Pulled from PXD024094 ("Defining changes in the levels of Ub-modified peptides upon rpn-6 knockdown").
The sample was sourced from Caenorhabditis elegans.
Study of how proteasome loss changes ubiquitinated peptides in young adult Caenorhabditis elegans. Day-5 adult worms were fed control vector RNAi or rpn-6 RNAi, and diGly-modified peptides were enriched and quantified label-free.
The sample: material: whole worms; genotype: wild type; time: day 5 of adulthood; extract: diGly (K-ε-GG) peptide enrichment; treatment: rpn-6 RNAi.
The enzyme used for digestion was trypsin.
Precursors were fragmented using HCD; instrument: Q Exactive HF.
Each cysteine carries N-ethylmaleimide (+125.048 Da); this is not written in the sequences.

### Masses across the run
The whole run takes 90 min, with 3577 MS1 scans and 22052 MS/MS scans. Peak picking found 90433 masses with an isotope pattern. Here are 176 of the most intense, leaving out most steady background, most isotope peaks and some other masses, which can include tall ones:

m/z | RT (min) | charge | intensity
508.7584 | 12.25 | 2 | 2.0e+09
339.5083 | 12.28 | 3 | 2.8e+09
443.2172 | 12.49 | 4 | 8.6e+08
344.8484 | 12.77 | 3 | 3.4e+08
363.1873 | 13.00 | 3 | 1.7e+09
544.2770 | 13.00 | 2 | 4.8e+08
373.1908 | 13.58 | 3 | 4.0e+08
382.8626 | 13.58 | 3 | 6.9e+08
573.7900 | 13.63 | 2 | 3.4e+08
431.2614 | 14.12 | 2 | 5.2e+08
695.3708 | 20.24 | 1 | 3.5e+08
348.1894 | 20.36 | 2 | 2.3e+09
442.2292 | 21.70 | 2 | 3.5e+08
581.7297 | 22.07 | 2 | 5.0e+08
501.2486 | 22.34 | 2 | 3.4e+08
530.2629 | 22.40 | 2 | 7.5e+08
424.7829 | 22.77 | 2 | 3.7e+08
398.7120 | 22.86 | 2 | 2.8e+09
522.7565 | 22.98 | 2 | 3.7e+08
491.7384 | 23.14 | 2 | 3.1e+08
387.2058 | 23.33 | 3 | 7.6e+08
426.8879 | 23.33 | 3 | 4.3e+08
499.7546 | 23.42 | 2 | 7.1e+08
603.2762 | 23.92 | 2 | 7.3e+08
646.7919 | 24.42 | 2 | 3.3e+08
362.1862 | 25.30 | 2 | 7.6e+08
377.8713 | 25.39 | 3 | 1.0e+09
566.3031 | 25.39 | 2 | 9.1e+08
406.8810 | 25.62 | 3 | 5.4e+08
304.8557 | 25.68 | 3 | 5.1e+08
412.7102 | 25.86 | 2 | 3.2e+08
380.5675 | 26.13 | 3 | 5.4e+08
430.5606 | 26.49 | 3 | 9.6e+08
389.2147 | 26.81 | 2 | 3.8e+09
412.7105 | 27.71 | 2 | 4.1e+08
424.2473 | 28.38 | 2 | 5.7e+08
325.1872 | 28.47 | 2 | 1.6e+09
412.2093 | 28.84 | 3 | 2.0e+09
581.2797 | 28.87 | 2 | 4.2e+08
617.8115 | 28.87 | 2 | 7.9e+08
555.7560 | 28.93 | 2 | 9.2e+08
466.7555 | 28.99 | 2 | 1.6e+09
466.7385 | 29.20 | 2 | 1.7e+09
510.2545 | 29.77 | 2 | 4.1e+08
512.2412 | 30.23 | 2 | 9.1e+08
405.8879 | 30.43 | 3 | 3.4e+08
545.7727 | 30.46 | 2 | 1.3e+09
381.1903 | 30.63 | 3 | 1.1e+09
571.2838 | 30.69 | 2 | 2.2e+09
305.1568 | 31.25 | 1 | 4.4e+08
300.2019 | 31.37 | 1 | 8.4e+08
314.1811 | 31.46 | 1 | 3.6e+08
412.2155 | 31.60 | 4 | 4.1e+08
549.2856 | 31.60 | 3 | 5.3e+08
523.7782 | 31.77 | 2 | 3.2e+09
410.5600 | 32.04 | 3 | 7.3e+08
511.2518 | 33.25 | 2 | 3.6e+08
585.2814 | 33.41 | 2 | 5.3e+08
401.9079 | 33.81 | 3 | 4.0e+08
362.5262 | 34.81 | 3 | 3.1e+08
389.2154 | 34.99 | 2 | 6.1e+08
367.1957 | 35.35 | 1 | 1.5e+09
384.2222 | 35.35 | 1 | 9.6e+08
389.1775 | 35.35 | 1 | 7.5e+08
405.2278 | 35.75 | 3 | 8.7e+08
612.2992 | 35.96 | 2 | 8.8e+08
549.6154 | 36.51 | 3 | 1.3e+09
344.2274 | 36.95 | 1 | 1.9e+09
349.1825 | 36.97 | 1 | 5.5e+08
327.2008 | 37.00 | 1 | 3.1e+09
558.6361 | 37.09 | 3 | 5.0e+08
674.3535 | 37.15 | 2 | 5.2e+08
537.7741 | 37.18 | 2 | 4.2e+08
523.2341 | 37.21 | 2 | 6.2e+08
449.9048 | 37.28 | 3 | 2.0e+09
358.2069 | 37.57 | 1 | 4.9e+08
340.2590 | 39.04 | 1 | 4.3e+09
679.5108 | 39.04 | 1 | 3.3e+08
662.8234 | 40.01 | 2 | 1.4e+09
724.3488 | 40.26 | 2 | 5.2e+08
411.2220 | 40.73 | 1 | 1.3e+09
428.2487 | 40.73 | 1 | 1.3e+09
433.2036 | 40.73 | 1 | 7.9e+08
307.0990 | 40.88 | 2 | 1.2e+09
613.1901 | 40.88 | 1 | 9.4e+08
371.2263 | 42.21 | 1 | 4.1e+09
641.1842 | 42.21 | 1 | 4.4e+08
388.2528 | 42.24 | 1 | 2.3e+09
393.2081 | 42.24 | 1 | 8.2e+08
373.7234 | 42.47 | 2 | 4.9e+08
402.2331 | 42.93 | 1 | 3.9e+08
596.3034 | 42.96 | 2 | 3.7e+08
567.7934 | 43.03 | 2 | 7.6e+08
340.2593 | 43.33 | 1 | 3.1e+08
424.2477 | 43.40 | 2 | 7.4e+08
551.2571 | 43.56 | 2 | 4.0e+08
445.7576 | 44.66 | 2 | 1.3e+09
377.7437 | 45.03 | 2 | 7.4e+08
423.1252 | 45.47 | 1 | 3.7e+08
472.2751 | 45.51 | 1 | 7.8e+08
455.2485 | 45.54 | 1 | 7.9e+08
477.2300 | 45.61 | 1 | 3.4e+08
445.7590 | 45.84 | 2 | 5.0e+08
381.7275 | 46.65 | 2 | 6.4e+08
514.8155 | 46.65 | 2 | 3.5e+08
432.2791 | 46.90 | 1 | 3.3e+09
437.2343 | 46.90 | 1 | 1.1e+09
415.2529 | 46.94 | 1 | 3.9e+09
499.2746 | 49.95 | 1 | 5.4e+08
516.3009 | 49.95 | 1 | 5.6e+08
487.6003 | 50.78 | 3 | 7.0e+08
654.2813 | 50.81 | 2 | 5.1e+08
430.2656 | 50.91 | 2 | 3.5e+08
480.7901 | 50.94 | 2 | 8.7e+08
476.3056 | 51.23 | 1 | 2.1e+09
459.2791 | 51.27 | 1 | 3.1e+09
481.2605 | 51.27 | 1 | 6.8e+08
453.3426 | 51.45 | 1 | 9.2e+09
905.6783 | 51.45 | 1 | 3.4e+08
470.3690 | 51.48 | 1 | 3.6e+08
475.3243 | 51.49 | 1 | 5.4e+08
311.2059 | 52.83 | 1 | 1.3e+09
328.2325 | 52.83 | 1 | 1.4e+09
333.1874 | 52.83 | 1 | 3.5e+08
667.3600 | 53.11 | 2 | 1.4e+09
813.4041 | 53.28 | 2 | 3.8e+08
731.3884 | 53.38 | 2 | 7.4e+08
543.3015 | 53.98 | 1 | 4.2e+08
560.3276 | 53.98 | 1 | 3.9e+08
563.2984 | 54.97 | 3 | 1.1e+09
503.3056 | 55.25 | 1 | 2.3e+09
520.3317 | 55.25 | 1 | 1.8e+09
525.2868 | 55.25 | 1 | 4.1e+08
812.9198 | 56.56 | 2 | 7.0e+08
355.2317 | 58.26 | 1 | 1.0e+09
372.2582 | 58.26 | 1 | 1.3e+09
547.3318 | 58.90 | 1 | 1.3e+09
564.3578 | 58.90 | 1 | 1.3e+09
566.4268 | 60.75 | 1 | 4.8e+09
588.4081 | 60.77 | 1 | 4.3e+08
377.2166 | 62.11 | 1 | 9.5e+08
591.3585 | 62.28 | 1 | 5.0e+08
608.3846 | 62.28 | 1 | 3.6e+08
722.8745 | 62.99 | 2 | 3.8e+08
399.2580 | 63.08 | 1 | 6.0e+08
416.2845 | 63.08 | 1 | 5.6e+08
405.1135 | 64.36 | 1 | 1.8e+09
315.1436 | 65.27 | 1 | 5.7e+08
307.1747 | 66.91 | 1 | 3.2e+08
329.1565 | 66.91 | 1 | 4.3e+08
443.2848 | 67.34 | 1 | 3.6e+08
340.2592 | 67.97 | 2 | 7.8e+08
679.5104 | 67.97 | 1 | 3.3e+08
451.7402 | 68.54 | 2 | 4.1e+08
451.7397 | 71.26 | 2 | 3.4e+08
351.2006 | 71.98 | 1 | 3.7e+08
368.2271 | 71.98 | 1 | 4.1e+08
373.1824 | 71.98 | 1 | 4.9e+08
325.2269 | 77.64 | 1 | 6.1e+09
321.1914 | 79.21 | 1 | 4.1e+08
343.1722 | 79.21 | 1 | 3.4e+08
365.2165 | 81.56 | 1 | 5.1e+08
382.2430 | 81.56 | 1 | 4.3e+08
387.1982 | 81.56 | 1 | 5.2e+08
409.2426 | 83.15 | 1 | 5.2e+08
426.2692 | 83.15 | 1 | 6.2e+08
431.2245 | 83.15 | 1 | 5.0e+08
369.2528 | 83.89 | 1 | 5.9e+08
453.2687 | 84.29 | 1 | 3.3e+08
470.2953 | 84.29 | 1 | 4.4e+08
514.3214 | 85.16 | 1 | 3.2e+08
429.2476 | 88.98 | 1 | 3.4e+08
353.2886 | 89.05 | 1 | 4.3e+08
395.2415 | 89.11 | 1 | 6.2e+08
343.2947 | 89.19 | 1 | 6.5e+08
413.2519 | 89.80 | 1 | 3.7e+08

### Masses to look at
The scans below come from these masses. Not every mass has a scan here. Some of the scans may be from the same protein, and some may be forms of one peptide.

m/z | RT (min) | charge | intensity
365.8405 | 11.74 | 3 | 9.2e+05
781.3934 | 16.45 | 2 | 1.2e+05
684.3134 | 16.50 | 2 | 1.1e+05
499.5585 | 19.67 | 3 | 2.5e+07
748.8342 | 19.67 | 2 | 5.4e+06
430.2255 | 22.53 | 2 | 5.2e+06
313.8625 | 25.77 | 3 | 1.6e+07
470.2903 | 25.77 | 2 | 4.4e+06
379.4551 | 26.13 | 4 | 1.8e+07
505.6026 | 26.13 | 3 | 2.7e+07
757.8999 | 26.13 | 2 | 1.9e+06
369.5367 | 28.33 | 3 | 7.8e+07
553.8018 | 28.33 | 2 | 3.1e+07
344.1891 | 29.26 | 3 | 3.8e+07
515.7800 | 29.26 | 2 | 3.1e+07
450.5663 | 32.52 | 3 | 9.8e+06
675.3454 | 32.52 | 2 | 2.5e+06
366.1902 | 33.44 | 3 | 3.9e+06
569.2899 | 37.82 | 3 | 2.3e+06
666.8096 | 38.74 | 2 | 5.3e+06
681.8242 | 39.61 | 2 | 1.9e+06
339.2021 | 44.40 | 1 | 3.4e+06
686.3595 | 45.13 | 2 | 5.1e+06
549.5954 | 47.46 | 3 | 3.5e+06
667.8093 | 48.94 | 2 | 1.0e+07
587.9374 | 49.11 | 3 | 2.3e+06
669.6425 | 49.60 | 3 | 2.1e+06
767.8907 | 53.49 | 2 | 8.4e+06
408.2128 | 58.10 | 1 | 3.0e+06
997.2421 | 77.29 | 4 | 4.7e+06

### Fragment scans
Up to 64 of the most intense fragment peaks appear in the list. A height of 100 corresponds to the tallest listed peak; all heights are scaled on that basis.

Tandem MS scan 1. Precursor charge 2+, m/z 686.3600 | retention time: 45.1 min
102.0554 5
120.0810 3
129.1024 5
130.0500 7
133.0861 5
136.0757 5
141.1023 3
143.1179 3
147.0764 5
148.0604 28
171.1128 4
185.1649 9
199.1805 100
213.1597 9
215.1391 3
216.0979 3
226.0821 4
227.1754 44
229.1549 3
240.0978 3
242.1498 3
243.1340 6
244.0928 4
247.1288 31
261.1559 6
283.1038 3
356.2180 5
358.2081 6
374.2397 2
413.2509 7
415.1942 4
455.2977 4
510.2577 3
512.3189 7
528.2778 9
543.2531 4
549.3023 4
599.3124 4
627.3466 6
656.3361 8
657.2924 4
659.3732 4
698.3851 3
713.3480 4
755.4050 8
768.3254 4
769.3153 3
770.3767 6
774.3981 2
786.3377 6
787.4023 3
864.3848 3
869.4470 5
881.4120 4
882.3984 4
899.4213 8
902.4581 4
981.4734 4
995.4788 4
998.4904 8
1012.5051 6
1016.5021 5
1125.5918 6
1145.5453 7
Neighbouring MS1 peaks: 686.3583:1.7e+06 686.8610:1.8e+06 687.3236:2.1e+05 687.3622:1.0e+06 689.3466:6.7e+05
Matches:
1) LIENGADGK[+114.0429]LVE [0.99]
Labelled peaks: 102.0554 immonium E, 130.0500 y1-H2O, 148.0604 y1, 185.1649 internal-LV-CO, 199.1805 a2, 213.1597 internal-LV, 215.1391 internal-IE-CO, 216.0979 internal-EN-CO, 226.0821 internal-EN-H2O, 227.1754 b2, 243.1340 internal-IE, 244.0928 internal-EN, 247.1288 y2, 356.2180 b3, 413.2509 internal-GK[+114.0429]L, 415.1942 internal-DGK[+114.0429], 455.2977 internal-K[+114.0429]LV, 510.2577 b5-NH3, 512.3189 internal-GK[+114.0429]LV, 528.2778 internal-DGK[+114.0429]L, 659.3732 y5, 713.3480 b7, 774.3981 y6, 902.4581 y8, 995.4788 b9-NH3, 998.4904 y9-H2O, 1012.5051 b9, 1016.5021 y9, 1125.5918 b10, 1145.5453 y10

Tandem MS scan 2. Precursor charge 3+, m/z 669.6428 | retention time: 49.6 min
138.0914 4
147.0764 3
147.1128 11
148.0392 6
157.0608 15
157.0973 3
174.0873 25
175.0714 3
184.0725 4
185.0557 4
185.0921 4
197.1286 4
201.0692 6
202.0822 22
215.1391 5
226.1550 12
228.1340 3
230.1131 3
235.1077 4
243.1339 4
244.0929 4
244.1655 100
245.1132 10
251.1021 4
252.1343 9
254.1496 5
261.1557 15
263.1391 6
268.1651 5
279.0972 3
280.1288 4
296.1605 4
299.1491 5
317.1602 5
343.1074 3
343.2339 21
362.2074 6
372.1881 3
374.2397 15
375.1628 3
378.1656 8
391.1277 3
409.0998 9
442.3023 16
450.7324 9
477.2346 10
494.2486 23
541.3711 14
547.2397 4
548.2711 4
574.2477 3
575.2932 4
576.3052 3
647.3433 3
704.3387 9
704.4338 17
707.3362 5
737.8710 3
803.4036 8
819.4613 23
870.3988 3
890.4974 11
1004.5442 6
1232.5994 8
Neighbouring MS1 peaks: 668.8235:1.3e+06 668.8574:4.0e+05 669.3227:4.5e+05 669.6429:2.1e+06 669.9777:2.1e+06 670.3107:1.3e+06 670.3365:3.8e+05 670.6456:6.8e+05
Matches:
1) NSSDEK[+114.0429]CNADYVVVPK [0.99]
Labelled peaks: 147.0764 internal-SS-CO, 147.1128 y1, 157.0608 internal-SS-H2O, 174.0873 a2, 175.0714 internal-SS, 184.0725 b2-H2O, 185.0557 b2-NH3, 197.1286 internal-VP, 202.0822 b2, 226.1550 y2-H2O, 244.1655 y2, 251.1021 internal-DY-CO, 263.1391 internal-YV, 279.0972 internal-DY, 343.1074 internal-CN, 343.2339 y3, 362.2074 internal-YVV, 372.1881 internal-EK[+114.0429], 378.1656 internal-DYV, 442.3023 y4, 477.2346 internal-DYVV, 541.3711 y5, 574.2477 internal-SDEK[+114.0429], 704.4338 y6, 737.8710 y11²⁺, 819.4613 y7, 890.4974 y8, 1004.5442 y9, 1232.5994 y10

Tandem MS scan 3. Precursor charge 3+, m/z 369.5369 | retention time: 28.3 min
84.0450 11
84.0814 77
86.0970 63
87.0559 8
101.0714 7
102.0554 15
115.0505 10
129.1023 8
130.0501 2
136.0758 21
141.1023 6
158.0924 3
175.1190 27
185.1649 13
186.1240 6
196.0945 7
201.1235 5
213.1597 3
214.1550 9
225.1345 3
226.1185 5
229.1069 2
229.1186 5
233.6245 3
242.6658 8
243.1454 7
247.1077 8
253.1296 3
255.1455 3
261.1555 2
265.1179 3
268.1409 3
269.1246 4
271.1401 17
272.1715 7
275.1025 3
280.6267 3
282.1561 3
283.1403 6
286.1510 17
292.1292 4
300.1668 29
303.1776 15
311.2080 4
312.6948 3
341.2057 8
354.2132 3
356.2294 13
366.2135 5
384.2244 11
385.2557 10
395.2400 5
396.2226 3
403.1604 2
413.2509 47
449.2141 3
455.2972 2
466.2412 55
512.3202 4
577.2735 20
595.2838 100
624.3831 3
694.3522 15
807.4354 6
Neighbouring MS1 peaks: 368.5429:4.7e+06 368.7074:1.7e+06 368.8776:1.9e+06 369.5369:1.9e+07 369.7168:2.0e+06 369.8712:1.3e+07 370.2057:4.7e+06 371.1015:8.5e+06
Matches:
1) GK[+114.0429]LVEYQR [0.99]
Labelled peaks: 84.0450 immonium E-H2O, 86.0970 immonium L/I, 101.0714 immonium Q, 102.0554 immonium E, 136.0758 immonium Y, 158.0924 y1-NH3, 175.1190 y1, 185.1649 internal-LV-CO, 201.1235 internal-VE-CO, 213.1597 internal-LV, 229.1186 internal-VE, 233.6245 y3²⁺, 272.1715 a2, 282.1561 b2-H2O, 283.1403 b2-NH3, 286.1510 y2-NH3, 292.1292 internal-YQ, 300.1668 b2, 303.1776 y2, 356.2294 internal-K[+114.0429]L, 385.2557 a3, 395.2400 b3-H2O, 396.2226 b3-NH3, 413.2509 b3, 449.2141 y3-NH3, 455.2972 internal-K[+114.0429]LV, 466.2412 y3, 512.3202 b4, 577.2735 y4-H2O, 595.2838 y4, 694.3522 y5, 807.4354 y6

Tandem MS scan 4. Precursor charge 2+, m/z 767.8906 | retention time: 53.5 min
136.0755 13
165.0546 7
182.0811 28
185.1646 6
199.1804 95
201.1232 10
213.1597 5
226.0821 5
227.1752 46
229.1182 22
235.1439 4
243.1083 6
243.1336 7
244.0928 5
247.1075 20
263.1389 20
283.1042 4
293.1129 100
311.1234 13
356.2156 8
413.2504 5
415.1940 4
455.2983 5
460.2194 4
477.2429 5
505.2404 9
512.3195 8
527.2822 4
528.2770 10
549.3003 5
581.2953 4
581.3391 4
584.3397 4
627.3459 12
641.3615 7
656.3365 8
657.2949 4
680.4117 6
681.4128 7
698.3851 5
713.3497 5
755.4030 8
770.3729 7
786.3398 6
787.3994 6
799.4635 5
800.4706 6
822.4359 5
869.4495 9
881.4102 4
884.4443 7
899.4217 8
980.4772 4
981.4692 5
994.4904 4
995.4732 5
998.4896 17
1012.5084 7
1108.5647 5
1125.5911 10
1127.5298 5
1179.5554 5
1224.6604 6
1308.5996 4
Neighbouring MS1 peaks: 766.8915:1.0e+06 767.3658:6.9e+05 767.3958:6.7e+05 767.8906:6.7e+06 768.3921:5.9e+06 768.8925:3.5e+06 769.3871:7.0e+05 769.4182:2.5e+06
Against scan 1, this peptide measures about 163.06 Da heavier. Shared peaks include that scan's b2, b3, b7, b9 and b10. Shifted by that mass: that scan's y1 to 311.1234 (y2 here), y5 to 822.4359 (y6 here), y9 to 1179.5554 (y10 here), y10 to 1308.5996 (y11 here).
Matches:
1) LIENGADGK[+114.0429]LVEY [0.99]
Labelled peaks: 136.0755 immonium Y, 182.0811 y1, 185.1646 internal-LV-CO, 199.1804 a2, 201.1232 internal-VE-CO, 213.1597 internal-LV, 226.0821 internal-EN-H2O, 227.1752 b2, 229.1182 internal-VE, 243.1083 internal-NGA, 243.1336 internal-IE, 244.0928 internal-EN, 293.1129 y2-H2O, 311.1234 y2, 356.2156 b3, 413.2504 internal-GK[+114.0429]L, 415.1940 internal-DGK[+114.0429], 455.2983 internal-K[+114.0429]LV, 512.3195 internal-GK[+114.0429]LV, 527.2822 b5, 528.2770 internal-DGK[+114.0429]L, 581.2953 b6-NH3, 584.3397 internal-K[+114.0429]LVE, 713.3497 b7, 770.3729 b8, 822.4359 y6, 994.4904 b9-H2O, 995.4732 b9-NH3, 1012.5084 b9, 1108.5647 b10-NH3, 1125.5911 b10, 1179.5554 y10, 1224.6604 b11, 1308.5996 y11

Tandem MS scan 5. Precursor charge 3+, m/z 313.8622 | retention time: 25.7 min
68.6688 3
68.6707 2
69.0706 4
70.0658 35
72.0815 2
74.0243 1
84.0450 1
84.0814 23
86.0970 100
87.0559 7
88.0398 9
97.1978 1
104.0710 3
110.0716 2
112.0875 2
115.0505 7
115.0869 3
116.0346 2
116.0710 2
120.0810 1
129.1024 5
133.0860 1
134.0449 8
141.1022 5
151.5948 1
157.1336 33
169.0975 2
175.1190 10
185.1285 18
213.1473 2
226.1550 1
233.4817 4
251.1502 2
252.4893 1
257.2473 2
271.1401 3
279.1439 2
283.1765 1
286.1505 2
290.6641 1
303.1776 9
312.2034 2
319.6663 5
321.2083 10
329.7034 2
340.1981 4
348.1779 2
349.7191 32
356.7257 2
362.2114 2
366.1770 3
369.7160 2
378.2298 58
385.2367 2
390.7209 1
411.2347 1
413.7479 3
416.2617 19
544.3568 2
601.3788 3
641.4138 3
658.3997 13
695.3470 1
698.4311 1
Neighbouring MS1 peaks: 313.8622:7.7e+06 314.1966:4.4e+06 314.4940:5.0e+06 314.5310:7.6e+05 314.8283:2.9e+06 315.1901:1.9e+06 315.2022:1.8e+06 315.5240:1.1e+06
Matches:
1) IAPK[+114.0429]IQR [0.98]
Labelled peaks: 70.0658 immonium P, 84.0450 immonium Q-NH3, 86.0970 immonium L/I, 112.0875 immonium R-NH3, 141.1022 internal-AP-CO, 157.1336 a2, 169.0975 internal-AP, 175.1190 y1, 185.1285 b2, 252.4893 y5³⁺, 286.1505 y2-NH3, 303.1776 y2, 312.2034 internal-PK[+114.0429]-CO, 329.7034 y4²⁺, 340.1981 internal-PK[+114.0429], 369.7160 y5-NH3²⁺, 378.2298 y5²⁺, 411.2347 internal-APK[+114.0429], 413.7479 y6²⁺, 416.2617 y3, 658.3997 y4

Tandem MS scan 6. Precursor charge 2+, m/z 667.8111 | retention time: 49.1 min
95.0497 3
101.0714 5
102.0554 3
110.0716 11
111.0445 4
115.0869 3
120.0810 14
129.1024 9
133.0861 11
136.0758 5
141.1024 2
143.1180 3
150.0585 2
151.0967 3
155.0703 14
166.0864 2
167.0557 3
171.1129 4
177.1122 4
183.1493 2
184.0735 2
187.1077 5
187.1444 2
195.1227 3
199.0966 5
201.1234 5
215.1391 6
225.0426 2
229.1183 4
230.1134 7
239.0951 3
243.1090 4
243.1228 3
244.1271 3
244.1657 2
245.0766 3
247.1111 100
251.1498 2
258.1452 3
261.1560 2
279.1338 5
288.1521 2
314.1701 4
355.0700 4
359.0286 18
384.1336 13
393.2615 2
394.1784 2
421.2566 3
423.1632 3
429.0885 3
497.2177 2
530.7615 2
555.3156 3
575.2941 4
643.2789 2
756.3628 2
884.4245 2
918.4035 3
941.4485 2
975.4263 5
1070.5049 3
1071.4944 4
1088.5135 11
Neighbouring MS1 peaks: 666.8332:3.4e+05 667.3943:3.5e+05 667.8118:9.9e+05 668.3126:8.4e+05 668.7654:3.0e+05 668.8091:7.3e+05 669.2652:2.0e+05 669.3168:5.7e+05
Matches:
1) IGGGNDK[+114.0429]QGFPM [0.99]
Labelled peaks: 101.0714 immonium Q, 120.0810 immonium F, 143.1180 a2, 150.0585 y1, 171.1129 b2, 247.1111 y2, 394.1784 y3, 575.2941 internal-K[+114.0429]QGF, 756.3628 b7, 884.4245 b8, 941.4485 b9, 1070.5049 b10-H2O, 1071.4944 b10-NH3, 1088.5135 b10

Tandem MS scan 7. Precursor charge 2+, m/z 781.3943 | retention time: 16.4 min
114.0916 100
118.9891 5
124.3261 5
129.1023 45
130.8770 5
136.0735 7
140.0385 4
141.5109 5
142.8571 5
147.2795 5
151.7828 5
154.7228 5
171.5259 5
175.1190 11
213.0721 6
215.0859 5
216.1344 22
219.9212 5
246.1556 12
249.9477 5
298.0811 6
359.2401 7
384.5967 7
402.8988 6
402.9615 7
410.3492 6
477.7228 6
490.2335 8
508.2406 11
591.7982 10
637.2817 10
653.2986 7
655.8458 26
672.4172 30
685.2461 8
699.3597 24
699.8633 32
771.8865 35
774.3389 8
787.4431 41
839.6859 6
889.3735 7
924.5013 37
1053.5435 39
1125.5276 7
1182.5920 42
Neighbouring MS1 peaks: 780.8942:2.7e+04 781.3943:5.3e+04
Matches:
1) YSKEEHDAK[+114.0429]IAR selected as M+1 [0.99]
Labelled peaks: 136.0735 immonium Y, 175.1190 y1, 216.1344 internal-SK, 246.1556 y2, 359.2401 y3, 490.2335 b4-H2O, 508.2406 b4, 591.7982 y9²⁺, 637.2817 b5, 655.8458 y10²⁺, 672.4172 y5, 699.3597 y11²⁺, 699.8633 y11²⁺+i, 771.8865 p-H2O²⁺, 774.3389 b6, 787.4431 y6, 889.3735 b7, 924.5013 y7, 1053.5435 y8, 1182.5920 y9

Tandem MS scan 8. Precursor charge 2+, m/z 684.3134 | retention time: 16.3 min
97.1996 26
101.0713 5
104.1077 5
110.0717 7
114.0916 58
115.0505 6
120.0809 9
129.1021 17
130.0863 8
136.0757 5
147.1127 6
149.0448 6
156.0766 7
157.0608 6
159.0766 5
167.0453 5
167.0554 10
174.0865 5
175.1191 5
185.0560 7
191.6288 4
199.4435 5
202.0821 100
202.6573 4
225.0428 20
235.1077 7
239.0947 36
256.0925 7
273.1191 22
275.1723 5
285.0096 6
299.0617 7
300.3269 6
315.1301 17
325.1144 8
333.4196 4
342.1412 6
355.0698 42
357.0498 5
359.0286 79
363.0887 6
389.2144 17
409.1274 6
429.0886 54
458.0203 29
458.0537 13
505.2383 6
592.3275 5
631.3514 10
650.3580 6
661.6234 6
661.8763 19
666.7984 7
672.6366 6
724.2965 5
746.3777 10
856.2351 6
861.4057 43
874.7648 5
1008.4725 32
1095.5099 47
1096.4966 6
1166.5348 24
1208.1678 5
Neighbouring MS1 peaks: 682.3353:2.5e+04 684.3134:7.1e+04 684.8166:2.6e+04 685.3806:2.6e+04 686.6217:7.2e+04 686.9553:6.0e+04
Matches:
1) SNASFDDK[+114.0429]NQK [0.99]
Labelled peaks: 101.0713 immonium Q, 120.0809 immonium F, 129.1021 y1-H2O, 130.0863 y1-NH3, 147.1127 y1, 174.0865 a2, 185.0560 b2-NH3, 202.0821 b2, 256.0925 b3-NH3, 273.1191 b3, 275.1723 y2, 342.1412 b4-H2O, 389.2144 y3, 631.3514 y4, 746.3777 y5, 861.4057 y6, 1008.4725 y7, 1095.5099 y8, 1166.5348 y9

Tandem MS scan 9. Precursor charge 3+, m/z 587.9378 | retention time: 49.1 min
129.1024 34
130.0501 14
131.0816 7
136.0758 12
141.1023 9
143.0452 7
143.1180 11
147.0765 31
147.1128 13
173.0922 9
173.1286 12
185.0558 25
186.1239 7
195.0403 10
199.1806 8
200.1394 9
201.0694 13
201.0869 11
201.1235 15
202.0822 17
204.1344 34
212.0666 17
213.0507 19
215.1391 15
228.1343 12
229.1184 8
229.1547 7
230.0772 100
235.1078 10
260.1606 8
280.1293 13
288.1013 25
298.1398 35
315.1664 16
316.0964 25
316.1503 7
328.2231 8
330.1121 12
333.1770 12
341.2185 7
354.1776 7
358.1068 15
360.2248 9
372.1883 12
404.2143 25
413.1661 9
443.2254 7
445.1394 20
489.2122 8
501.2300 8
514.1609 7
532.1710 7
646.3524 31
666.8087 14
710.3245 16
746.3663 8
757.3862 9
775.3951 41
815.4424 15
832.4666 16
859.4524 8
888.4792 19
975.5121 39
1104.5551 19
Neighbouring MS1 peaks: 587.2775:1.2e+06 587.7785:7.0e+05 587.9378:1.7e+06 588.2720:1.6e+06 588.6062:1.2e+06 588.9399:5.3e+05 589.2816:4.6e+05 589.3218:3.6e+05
Matches:
1) DNISCESLEK[+114.0429]AEGK [0.99]
Labelled peaks: 129.1024 y1-H2O, 147.1128 y1, 173.0922 internal-AE-CO, 173.1286 internal-IS-CO, 186.1239 y2-H2O, 200.1394 internal-NI-CO, 201.0869 internal-AE, 201.1235 internal-IS, 202.0822 a2, 204.1344 y2, 212.0666 b2-H2O, 213.0507 b2-NH3, 228.1343 internal-NI, 230.0772 b2, 288.1013 internal-SC-CO, 315.1664 a3, 316.0964 internal-SC, 316.1503 y3-NH3, 330.1121 internal-CE-CO, 333.1770 y3, 354.1776 internal-EK[+114.0429]-H2O, 358.1068 internal-CE, 372.1883 internal-EK[+114.0429], 404.2143 y4, 413.1661 b4-NH3, 443.2254 internal-EK[+114.0429]A, 445.1394 internal-SCE, 532.1710 internal-SCES, 646.3524 y5, 666.8087 y10²⁺, 710.3245 y11²⁺, 757.3862 y6-H2O, 775.3951 y6, 888.4792 y7, 975.5121 y8, 1104.5551 y9

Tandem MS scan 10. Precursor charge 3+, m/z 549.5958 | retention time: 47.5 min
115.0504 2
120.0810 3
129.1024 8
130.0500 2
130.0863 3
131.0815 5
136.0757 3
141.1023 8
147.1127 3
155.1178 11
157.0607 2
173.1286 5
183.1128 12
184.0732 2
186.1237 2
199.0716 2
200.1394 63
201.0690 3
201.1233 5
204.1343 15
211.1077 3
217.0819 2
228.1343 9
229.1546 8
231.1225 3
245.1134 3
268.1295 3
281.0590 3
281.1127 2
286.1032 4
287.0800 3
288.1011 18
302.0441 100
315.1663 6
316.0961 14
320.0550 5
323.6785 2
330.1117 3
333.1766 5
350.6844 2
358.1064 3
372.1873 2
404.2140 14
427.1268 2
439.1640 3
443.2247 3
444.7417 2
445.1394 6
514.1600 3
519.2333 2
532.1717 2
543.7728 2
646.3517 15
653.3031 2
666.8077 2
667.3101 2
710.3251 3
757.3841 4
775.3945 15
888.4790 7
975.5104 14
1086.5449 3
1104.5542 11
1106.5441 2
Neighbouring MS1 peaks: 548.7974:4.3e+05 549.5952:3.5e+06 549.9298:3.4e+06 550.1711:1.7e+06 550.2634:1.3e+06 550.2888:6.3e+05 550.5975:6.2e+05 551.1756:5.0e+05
Compared with scan 9, the neutral mass is about 115.03 Da lighter. Shared peaks include that scan's y4, y5, y6, y7, y8, y9, y10²⁺ and y11²⁺.
Matches:
1) NISCESLEK[+114.0429]AEGK [0.99]
Labelled peaks: 129.1024 y1-H2O, 130.0863 y1-NH3, 147.1127 y1, 173.1286 internal-IS-CO, 183.1128 internal-IS-H2O, 186.1237 y2-H2O, 199.0716 internal-ES-H2O, 200.1394 a2, 201.1233 internal-IS, 204.1343 y2, 211.1077 b2-NH3, 217.0819 internal-ES, 228.1343 b2, 288.1011 internal-SC-CO, 315.1663 b3, 316.0961 internal-SC, 323.6785 y5²⁺, 330.1117 internal-CE-CO, 333.1766 y3, 358.1064 internal-CE, 372.1873 internal-EK[+114.0429], 404.2140 y4, 427.1268 internal-SCE-H2O, 443.2247 internal-EK[+114.0429]A, 444.7417 y7²⁺, 445.1394 internal-SCE, 532.1717 internal-SCES, 543.7728 y9-H2O²⁺, 646.3517 y5, 666.8077 y10²⁺, 667.3101 y10²⁺+i, 710.3251 y11²⁺, 757.3841 y6-H2O, 775.3945 y6, 888.4790 y7, 975.5104 y8, 1086.5449 y9-H2O, 1104.5542 y9

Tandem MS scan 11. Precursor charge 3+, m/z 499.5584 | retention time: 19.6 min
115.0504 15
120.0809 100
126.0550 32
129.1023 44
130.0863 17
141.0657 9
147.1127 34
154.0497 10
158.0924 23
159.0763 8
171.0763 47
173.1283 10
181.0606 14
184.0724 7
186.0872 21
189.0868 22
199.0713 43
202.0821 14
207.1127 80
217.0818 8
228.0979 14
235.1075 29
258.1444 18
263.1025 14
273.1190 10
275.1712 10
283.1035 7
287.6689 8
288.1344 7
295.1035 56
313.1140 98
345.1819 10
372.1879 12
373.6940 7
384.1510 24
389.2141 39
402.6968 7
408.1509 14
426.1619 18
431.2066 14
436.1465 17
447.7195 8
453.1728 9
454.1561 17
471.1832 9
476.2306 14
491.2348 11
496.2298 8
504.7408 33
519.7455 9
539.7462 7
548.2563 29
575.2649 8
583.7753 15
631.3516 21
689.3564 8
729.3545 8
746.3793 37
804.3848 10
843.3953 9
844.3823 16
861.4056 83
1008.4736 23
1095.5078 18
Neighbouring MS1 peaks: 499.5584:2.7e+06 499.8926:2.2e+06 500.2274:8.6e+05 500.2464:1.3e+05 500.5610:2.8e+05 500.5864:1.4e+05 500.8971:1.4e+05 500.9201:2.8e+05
Against scan 8, the neutral mass is about 129.04 Da heavier. Shared peaks include scan 8's y1, y2, y3, y4, y5, y6, y7 and y8.
Matches:
1) ESNASFDDK[+114.0429]NQK [0.99]
Labelled peaks: 120.0809 immonium F, 129.1023 y1-H2O, 130.0863 y1-NH3, 141.0657 internal-AS-H2O, 147.1127 y1, 158.0924 internal-NA-CO, 159.0763 internal-AS, 184.0724 internal-SN-H2O, 186.0872 internal-NA, 189.0868 a2, 199.0713 b2-H2O, 202.0821 internal-SN, 207.1127 internal-SF-CO, 217.0818 b2, 235.1075 internal-SF, 258.1444 y2-NH3, 263.1025 internal-FD, 273.1190 internal-SNA, 275.1712 y2, 313.1140 b3-H2O, 372.1879 y3-NH3, 373.6940 y5²⁺, 384.1510 b4-H2O, 389.2141 y3, 431.2066 y6²⁺, 471.1832 b5-H2O, 496.2298 y7-NH3²⁺, 504.7408 y7²⁺, 539.7462 y8-NH3²⁺, 548.2563 y8²⁺, 575.2649 y9-NH3²⁺, 583.7753 y9²⁺, 631.3516 y4, 729.3545 y5-NH3, 746.3793 y5, 843.3953 y6-H2O, 844.3823 y6-NH3, 861.4056 y6, 1008.4736 y7, 1095.5078 y8

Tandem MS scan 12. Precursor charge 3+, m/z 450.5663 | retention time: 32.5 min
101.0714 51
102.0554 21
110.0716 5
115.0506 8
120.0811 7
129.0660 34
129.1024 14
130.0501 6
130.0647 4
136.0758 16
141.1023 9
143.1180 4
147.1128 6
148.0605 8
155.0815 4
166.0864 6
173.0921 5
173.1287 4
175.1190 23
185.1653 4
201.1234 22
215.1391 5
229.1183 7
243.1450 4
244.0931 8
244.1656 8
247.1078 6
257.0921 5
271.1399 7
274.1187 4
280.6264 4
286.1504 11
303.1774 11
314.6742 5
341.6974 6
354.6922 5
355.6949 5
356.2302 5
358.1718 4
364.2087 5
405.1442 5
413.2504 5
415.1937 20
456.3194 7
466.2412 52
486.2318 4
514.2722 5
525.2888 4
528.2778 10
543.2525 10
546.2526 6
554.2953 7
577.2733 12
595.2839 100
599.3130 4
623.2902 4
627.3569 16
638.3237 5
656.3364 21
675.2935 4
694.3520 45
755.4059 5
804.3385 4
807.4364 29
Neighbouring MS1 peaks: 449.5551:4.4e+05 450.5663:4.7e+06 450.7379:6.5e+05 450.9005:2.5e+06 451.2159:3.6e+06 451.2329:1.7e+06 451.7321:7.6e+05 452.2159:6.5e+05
Compared with scan 3, this peptide measures about 243.09 Da heavier. The peaks in common include scan 3's y1, y2, y3, y4, y5 and y6. Moved by the same mass: that scan's b2 to 543.2525 (b5 here), b3 to 656.3364 (b6 here), b4 to 755.4059 (b7 here).
Matches:
1) GADGK[+114.0429]LVEYQR [0.99]
Labelled peaks: 101.0714 a2, 102.0554 immonium E, 129.0660 b2, 136.0758 immonium Y, 175.1190 y1, 201.1234 internal-VE-CO, 229.1183 internal-VE, 244.0931 b3, 286.1504 y2-NH3, 303.1774 y2, 356.2302 internal-K[+114.0429]L, 413.2504 internal-GK[+114.0429]L, 415.1937 internal-DGK[+114.0429], 466.2412 y3, 486.2318 internal-ADGK[+114.0429], 525.2888 y7²⁺, 528.2778 internal-DGK[+114.0429]L, 543.2525 b5, 577.2733 y4-H2O, 595.2839 y4, 638.3237 b6-H2O, 656.3364 b6, 694.3520 y5, 755.4059 b7, 807.4364 y6

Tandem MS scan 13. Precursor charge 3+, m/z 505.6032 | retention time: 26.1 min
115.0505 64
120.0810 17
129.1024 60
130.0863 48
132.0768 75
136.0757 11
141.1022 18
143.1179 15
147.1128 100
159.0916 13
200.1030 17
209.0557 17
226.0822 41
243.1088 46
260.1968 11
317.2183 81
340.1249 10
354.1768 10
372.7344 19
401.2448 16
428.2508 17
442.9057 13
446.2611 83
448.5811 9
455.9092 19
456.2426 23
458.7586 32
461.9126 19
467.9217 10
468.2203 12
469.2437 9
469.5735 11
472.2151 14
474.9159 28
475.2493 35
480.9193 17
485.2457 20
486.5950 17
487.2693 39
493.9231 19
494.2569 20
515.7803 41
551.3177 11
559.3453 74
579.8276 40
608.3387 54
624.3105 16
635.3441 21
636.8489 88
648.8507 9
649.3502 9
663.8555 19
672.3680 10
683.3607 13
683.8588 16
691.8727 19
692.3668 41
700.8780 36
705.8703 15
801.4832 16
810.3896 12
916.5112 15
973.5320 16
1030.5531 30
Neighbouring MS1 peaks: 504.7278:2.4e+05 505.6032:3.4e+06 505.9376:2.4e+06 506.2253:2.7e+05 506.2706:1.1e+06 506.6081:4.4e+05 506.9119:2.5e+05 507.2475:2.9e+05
Matches:
1) NQK[+114.0429]GGDK[+114.0429]LEGIK [0.90]
Labelled peaks: 115.0505 internal-GG, 129.1024 y1-H2O, 130.0863 y1-NH3, 147.1128 y1, 226.0822 b2-NH3, 243.1088 b2, 260.1968 y2, 317.2183 y3, 401.2448 y6²⁺, 428.2508 y4-H2O, 446.2611 y4, 458.7586 y7²⁺, 468.2203 b3-NH3, 472.2151 internal-K[+114.0429]GGD, 485.2457 b3, 487.2693 y8²⁺, 515.7803 y9²⁺, 559.3453 y5, 636.8489 y10²⁺, 691.8727 y11-H2O²⁺, 692.3668 y11-NH3²⁺, 700.8780 y11²⁺, 801.4832 y6, 916.5112 y7, 973.5320 y8, 1030.5531 y9

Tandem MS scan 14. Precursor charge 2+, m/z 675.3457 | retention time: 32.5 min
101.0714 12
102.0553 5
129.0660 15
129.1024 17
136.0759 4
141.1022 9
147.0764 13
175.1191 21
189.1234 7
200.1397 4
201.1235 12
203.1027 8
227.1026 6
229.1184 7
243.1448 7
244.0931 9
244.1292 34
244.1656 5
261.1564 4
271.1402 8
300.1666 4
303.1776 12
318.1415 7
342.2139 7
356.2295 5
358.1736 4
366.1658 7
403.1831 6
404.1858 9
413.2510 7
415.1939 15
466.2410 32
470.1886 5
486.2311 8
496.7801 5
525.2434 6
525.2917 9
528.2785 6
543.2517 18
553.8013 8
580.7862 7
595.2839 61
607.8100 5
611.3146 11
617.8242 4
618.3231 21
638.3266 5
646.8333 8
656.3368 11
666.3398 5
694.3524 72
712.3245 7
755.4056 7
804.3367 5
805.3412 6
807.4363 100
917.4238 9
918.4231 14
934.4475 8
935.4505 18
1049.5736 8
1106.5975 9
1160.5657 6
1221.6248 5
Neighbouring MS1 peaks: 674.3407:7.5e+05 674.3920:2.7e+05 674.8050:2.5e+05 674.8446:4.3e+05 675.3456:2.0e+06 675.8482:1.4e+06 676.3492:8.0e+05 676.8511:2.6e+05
The same neutral mass as scan 12, at another charge and at about the same time. Recurring here: scan 12's b7, y1, y2, y3, y4, y5, y6 and y7²⁺.
Matches:
1) GADGK[+114.0429]LVEYQR [0.99]
Labelled peaks: 101.0714 a2, 102.0553 immonium E, 129.0660 b2, 136.0759 immonium Y, 175.1191 y1, 201.1235 internal-VE-CO, 229.1184 internal-VE, 244.0931 b3, 300.1666 internal-GK[+114.0429], 303.1776 y2, 356.2295 internal-K[+114.0429]L, 413.2510 internal-GK[+114.0429]L, 415.1939 internal-DGK[+114.0429], 466.2410 y3, 486.2311 internal-ADGK[+114.0429], 525.2434 b5-H2O, 525.2917 y7²⁺, 528.2785 internal-DGK[+114.0429]L, 543.2517 b5, 553.8013 y8²⁺, 595.2839 y4, 611.3146 y9²⁺, 638.3266 b6-H2O, 646.8333 y10²⁺, 656.3368 b6, 666.3398 p-H2O²⁺, 694.3524 y5, 755.4056 b7, 807.4363 y6, 1049.5736 y7, 1106.5975 y8, 1221.6248 y9

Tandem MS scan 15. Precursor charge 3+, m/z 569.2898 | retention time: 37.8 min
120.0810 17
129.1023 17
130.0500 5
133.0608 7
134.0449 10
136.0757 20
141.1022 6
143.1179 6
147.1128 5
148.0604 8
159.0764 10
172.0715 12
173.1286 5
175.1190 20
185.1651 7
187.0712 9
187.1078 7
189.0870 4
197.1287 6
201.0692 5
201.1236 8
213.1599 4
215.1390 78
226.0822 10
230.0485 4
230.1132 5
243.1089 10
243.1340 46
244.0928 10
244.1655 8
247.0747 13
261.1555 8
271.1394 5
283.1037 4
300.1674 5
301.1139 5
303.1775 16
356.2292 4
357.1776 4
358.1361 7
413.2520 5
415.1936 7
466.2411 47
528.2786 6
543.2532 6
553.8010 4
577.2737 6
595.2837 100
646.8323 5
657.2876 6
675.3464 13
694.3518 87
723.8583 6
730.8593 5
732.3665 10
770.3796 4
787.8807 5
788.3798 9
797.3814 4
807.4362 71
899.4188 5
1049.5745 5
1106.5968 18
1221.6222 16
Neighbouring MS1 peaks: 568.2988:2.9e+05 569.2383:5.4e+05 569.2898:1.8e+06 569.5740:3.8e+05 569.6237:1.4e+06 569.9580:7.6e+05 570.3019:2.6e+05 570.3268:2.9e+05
Compared with scan 12, this peptide measures about 356.17 Da heavier. Recurring here: that scan's y1, y2, y3, y4, y5 and y6. Shifted by that mass: scan 12's b5 to 899.4188 (b8 here).
Matches:
1) IENGADGK[+114.0429]LVEYQR [0.99]
Labelled peaks: 136.0757 immonium Y, 159.0764 internal-AD-CO, 172.0715 internal-NG, 175.1190 y1, 185.1651 internal-LV-CO, 187.0712 internal-AD, 213.1599 internal-LV, 215.1390 a2, 226.0822 internal-EN-H2O, 243.1089 internal-NGA, 243.1340 b2, 244.0928 internal-EN, 283.1037 internal-ENG-H2O, 300.1674 internal-GK[+114.0429], 301.1139 internal-ENG, 303.1775 y2, 356.2292 internal-K[+114.0429]L, 357.1776 b3, 358.1361 internal-NGAD, 413.2520 internal-GK[+114.0429]L, 415.1936 internal-DGK[+114.0429], 466.2411 y3, 528.2786 internal-DGK[+114.0429]L, 553.8010 y8²⁺, 577.2737 y4-H2O, 595.2837 y4, 646.8323 y10²⁺, 657.2876 b7, 675.3464 y11²⁺, 694.3518 y5, 723.8583 y12-NH3²⁺, 732.3665 y12²⁺, 787.8807 y13-H2O²⁺, 788.3798 y13-NH3²⁺, 807.4362 y6, 899.4188 b8, 1049.5745 y7, 1106.5968 y8, 1221.6222 y9

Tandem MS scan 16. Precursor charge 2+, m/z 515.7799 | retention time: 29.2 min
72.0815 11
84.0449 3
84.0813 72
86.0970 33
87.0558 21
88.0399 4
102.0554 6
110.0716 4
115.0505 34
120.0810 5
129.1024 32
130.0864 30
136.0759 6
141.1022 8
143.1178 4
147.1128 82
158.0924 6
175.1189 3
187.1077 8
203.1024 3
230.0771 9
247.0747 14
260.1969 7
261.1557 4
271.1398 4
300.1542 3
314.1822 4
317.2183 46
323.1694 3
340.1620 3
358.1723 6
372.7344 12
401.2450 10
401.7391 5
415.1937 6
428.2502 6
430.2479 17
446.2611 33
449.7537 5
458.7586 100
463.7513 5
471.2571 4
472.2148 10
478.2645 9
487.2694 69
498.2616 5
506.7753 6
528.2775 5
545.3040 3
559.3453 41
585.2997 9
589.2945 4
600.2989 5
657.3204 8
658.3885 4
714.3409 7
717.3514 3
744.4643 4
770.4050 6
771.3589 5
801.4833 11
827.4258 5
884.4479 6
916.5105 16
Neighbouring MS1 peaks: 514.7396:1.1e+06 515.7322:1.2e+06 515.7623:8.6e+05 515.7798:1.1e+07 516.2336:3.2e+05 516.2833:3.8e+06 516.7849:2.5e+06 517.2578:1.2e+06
Against scan 13, this peptide measures about 484.24 Da lighter. Shared peaks include that scan's y3, y4, y5, y6, y6²⁺, y7, y7²⁺ and y8²⁺.
Matches:
1) GGDK[+114.0429]LEGIK [0.98]
Labelled peaks: 84.0449 immonium E-H2O, 84.0813 immonium K-NH3, 86.0970 immonium L/I, 87.0558 a2, 88.0399 immonium D, 102.0554 immonium E, 115.0505 b2, 129.1024 y1-H2O, 130.0864 y1-NH3, 147.1128 y1, 230.0771 b3, 260.1969 y2, 300.1542 internal-LEG, 317.2183 y3, 358.1723 internal-DK[+114.0429], 401.2450 y6²⁺, 415.1937 internal-GDK[+114.0429], 428.2502 y4-H2O, 446.2611 y4, 449.7537 y7-H2O²⁺, 458.7586 y7²⁺, 471.2571 internal-DK[+114.0429]L, 472.2148 b4, 478.2645 y8-H2O²⁺, 487.2694 y8²⁺, 506.7753 p-H2O²⁺, 528.2775 internal-GDK[+114.0429]L, 559.3453 y5, 585.2997 b5, 600.2989 internal-DK[+114.0429]LE, 714.3409 b6, 771.3589 b7, 801.4833 y6, 884.4479 b8, 916.5105 y7

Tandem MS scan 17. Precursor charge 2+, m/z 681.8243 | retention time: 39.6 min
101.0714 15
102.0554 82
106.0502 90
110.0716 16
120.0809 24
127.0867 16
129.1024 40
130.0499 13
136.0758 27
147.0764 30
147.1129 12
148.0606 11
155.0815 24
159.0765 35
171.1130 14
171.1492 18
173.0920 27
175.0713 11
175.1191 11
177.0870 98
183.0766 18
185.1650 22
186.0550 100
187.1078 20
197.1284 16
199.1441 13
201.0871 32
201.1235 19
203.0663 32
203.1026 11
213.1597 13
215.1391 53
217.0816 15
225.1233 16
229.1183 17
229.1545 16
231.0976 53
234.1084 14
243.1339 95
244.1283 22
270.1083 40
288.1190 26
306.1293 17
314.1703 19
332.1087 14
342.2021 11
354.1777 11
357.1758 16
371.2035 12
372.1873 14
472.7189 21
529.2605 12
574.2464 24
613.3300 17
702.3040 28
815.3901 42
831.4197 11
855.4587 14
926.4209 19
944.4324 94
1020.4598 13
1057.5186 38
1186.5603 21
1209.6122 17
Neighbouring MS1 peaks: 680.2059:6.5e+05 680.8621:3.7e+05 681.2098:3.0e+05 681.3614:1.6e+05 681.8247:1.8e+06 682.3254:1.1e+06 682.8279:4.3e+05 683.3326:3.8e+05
Matches:
1) SDEK[+114.0429]QLEIEAS [0.99]
Labelled peaks: 101.0714 immonium Q, 102.0554 immonium E, 106.0502 y1, 159.0765 y2-H2O, 175.0713 a2, 177.0870 y2, 203.0663 b2, 288.1190 y3-H2O, 306.1293 y3, 314.1703 internal-IEA, 332.1087 b3, 472.7189 b7²⁺, 529.2605 b8²⁺, 574.2464 b4, 613.3300 internal-EK[+114.0429]QL, 702.3040 b5, 815.3901 b6, 926.4209 b7-H2O, 944.4324 b7, 1057.5186 b8, 1186.5603 b9

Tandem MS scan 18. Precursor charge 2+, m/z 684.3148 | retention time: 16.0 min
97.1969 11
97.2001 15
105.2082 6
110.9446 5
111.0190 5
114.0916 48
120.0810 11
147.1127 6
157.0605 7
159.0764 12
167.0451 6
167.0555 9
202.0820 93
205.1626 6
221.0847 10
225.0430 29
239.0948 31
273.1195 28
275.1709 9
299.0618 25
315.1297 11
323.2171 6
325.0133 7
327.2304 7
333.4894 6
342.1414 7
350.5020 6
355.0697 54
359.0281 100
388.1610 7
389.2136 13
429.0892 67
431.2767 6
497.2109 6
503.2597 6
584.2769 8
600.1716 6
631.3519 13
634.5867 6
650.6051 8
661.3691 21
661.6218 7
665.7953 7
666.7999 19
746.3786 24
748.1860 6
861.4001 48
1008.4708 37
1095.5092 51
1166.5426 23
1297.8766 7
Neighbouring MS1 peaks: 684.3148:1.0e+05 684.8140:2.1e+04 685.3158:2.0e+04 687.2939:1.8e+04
Same precursor as scan 8 and at about the same time. Recurring here: that scan's y2, y3, y4, y5, y6, y7, y8 and y9.
Matches:
1) SNASFDDK[+114.0429]NQK [0.99]
Labelled peaks: 120.0810 immonium F, 147.1127 y1, 202.0820 b2, 273.1195 b3, 275.1709 y2, 342.1414 b4-H2O, 389.2136 y3, 631.3519 y4, 746.3786 y5, 861.4001 y6, 1008.4708 y7, 1095.5092 y8, 1166.5426 y9

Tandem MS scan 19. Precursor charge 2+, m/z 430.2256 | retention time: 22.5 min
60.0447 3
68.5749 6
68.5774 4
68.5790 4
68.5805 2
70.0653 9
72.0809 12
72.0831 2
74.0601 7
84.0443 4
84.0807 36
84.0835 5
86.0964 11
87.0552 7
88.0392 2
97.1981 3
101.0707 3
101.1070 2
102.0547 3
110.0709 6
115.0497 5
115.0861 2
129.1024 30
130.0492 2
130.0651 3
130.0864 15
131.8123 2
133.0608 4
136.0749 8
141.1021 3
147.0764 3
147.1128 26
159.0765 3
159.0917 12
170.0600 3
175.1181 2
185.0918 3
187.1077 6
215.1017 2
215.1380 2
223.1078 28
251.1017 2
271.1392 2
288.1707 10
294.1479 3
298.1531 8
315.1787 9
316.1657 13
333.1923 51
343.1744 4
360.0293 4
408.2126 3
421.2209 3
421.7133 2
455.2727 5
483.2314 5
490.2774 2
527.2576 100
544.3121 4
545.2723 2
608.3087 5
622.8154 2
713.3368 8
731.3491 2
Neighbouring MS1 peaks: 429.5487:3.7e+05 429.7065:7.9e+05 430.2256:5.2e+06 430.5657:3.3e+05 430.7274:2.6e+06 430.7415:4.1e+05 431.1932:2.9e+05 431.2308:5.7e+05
Matches:
1) TGRPDWK [0.85]
Labelled peaks: 70.0653 immonium P, 74.0601 a1, 84.0807 immonium K-NH3, 88.0392 immonium D, 101.1070 immonium K, 129.1024 y1-H2O, 130.0864 y1-NH3, 147.1128 y1, 159.0765 b2, 159.0917 immonium W, 298.1531 b3-NH3, 315.1787 b3, 316.1657 y2-NH3, 333.1923 y2, 421.2209 p-H2O²⁺, 421.7133 p-NH3²⁺, 527.2576 b5, 545.2723 y4, 713.3368 b6

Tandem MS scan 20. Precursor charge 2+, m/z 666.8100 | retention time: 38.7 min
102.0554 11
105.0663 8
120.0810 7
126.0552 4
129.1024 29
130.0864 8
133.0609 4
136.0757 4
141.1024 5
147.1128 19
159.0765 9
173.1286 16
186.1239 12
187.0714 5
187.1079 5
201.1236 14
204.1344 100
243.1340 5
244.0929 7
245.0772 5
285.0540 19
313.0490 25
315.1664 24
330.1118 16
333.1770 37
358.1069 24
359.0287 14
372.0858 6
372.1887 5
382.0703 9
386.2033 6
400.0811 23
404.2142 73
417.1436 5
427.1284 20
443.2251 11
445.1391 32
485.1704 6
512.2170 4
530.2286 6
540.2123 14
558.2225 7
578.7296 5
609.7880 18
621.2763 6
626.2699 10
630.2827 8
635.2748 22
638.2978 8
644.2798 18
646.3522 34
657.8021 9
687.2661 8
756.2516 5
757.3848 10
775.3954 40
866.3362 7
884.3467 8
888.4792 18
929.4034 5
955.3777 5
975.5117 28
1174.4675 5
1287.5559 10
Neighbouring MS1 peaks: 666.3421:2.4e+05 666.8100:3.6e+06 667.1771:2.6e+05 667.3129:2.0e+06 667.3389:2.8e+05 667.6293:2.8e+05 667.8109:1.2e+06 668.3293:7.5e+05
Against scan 10, this peptide measures about 314.16 Da lighter. Recurring here: that scan's y1, y2, y3, y4, y5, y6, y7 and y8.
Matches:
1) CESLEK[+114.0429]AEGK [0.99]
Labelled peaks: 102.0554 immonium E, 129.1024 y1-H2O, 130.0864 y1-NH3, 147.1128 y1, 159.0765 internal-EG-CO, 173.1286 internal-SL-CO, 186.1239 y2-H2O, 187.0714 internal-EG, 187.1079 y2-NH3, 201.1236 internal-SL, 204.1344 y2, 243.1340 internal-LE, 315.1664 y3-H2O, 330.1118 a2, 333.1770 y3, 358.1069 b2, 372.1887 internal-EK[+114.0429], 386.2033 y4-H2O, 404.2142 y4, 417.1436 a3, 427.1284 b3-H2O, 443.2251 internal-EK[+114.0429]A, 445.1391 b3, 530.2286 a4, 540.2123 b4-H2O, 558.2225 b4, 646.3522 y5, 657.8021 p-H2O²⁺, 687.2661 b5, 757.3848 y6-H2O, 775.3954 y6, 888.4792 y7, 929.4034 b6, 975.5117 y8

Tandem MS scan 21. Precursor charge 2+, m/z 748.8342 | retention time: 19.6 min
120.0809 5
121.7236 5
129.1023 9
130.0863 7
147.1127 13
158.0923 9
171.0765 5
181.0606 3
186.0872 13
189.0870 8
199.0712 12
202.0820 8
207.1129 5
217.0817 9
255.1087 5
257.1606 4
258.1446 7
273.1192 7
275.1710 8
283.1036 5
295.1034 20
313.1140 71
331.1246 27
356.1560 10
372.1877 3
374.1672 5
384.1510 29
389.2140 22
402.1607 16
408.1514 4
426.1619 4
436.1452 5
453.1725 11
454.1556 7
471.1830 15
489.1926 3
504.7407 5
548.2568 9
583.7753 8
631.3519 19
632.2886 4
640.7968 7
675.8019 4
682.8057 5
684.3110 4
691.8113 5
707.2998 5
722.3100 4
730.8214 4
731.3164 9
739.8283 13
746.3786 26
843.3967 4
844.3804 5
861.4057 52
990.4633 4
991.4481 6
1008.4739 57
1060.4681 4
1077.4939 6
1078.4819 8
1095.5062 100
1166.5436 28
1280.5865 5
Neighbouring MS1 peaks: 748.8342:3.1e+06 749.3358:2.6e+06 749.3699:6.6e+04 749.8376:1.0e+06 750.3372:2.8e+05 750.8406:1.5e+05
The same neutral mass as scan 11, in a different charge state and at about the same time. Recurring here: scan 11's y4, y5, y6, y7, y7²⁺, y8, y8²⁺ and y9²⁺.
Matches:
1) ESNASFDDK[+114.0429]NQK [0.99]
Labelled peaks: 120.0809 immonium F, 129.1023 y1-H2O, 130.0863 y1-NH3, 147.1127 y1, 158.0923 internal-NA-CO, 186.0872 internal-NA, 189.0870 a2, 199.0712 b2-H2O, 202.0820 internal-SN, 217.0817 b2, 255.1087 internal-SNA-H2O, 257.1606 y2-H2O, 258.1446 y2-NH3, 273.1192 internal-SNA, 275.1710 y2, 313.1140 b3-H2O, 331.1246 b3, 372.1877 y3-NH3, 374.1672 a4, 384.1510 b4-H2O, 389.2140 y3, 402.1607 b4, 471.1830 b5-H2O, 489.1926 b5, 504.7407 y7²⁺, 548.2568 y8²⁺, 583.7753 y9²⁺, 631.3519 y4, 632.2886 y10-NH3²⁺, 640.7968 y10²⁺, 675.8019 y11-NH3²⁺, 684.3110 y11²⁺, 739.8283 p-H2O²⁺, 746.3786 y5, 843.3967 y6-H2O, 844.3804 y6-NH3, 861.4057 y6, 990.4633 y7-H2O, 991.4481 y7-NH3, 1008.4739 y7, 1077.4939 y8-H2O, 1078.4819 y8-NH3, 1095.5062 y8, 1166.5436 y9, 1280.5865 y10

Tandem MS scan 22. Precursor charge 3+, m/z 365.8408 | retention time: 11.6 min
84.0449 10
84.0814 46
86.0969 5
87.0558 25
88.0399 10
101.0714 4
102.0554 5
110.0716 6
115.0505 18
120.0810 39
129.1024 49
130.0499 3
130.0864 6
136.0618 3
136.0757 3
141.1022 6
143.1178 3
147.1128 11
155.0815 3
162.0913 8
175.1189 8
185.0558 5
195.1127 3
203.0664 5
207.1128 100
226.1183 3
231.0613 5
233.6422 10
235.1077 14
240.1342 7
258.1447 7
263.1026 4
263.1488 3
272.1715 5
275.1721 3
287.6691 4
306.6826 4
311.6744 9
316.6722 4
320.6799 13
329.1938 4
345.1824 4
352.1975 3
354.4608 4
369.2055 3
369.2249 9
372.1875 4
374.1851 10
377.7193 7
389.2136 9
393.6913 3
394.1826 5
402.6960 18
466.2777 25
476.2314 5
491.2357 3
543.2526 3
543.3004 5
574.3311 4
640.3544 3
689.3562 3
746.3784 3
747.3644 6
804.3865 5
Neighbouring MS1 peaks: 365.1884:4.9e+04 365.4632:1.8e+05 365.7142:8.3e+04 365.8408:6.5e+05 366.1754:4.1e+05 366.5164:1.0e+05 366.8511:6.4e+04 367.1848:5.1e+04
Relative to scan 8, this peptide measures about 272.11 Da lighter. Recurring here: scan 8's y1, y2, y3 and y5.
Matches:
1) SFDDK[+114.0429]NQK [0.80]
Labelled peaks: 84.0449 immonium Q-NH3, 84.0814 immonium K-NH3, 87.0558 immonium N, 88.0399 immonium D, 101.0714 immonium Q, 120.0810 immonium F, 129.1024 y1-H2O, 130.0864 y1-NH3, 147.1128 y1, 195.1127 y3²⁺, 207.1128 a2, 235.1077 b2, 258.1447 y2-NH3, 275.1721 y2, 372.1875 y3-NH3, 389.2136 y3, 746.3784 y5

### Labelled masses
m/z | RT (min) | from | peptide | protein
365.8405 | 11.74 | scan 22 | SFDDK[+114.0429]NQK (uncertain) | brap-2, if the peptide is right
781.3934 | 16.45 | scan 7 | YSKEEHDAK[+114.0429]IAR selected as M+1 | rps-6
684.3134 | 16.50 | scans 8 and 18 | SNASFDDK[+114.0429]NQK | brap-2
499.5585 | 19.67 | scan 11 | ESNASFDDK[+114.0429]NQK | brap-2
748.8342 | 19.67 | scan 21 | ESNASFDDK[+114.0429]NQK | brap-2
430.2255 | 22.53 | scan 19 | TGRPDWK | car-1
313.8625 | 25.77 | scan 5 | IAPK[+114.0429]IQR | rps-6
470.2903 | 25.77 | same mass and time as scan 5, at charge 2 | IAPK[+114.0429]IQR | rps-6
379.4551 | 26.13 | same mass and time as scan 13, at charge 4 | NQK[+114.0429]GGDK[+114.0429]LEGIK | brap-2
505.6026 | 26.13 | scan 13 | NQK[+114.0429]GGDK[+114.0429]LEGIK | brap-2
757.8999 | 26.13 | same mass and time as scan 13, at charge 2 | NQK[+114.0429]GGDK[+114.0429]LEGIK | brap-2
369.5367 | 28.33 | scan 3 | GK[+114.0429]LVEYQR | brap-2
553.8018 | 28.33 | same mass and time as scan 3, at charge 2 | GK[+114.0429]LVEYQR | brap-2
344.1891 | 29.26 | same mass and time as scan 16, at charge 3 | GGDK[+114.0429]LEGIK | brap-2
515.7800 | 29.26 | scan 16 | GGDK[+114.0429]LEGIK | brap-2
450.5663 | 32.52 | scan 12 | GADGK[+114.0429]LVEYQR | brap-2
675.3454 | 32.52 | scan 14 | GADGK[+114.0429]LVEYQR | brap-2
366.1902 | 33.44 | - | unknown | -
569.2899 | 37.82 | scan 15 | IENGADGK[+114.0429]LVEYQR | brap-2
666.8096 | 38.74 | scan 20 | CESLEK[+114.0429]AEGK | car-1
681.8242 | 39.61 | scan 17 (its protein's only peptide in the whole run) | SDEK[+114.0429]QLEIEAS | col-166 (rests on one peptide)
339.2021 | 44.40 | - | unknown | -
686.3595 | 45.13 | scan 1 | LIENGADGK[+114.0429]LVE | brap-2
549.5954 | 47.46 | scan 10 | NISCESLEK[+114.0429]AEGK | car-1
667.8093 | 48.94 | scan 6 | IGGGNDK[+114.0429]QGFPM | rps-6
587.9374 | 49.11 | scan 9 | DNISCESLEK[+114.0429]AEGK | car-1
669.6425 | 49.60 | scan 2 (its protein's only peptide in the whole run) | NSSDEK[+114.0429]CNADYVVVPK | mfsd-8.1 (rests on one peptide)
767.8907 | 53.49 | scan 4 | LIENGADGK[+114.0429]LVEY | brap-2
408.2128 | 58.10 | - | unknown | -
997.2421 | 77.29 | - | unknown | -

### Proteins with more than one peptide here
- Scans 1, 3, 4, 8, 11, 12, 13, 14, 15, 16, 18 and 21: 9 peptides of BRCA1-associated protein homolog 2 (brap-2, Q95QN6). These scans cover residues 370-405 of its 590 residues. Scan 22 may belong here too.
- Scans 5, 6 and 7: 3 peptides of Small ribosomal subunit protein eS6 (rps-6, Q9NEN6). These scans cover residues 52-63, 172-178 and 216-227 of its 246 residues.
- Scans 9, 10, 19 and 20: 4 peptides of Protein LSM14 homolog car-1 (car-1, Q9XW17). These scans cover residues 237-257 of its 340 residues.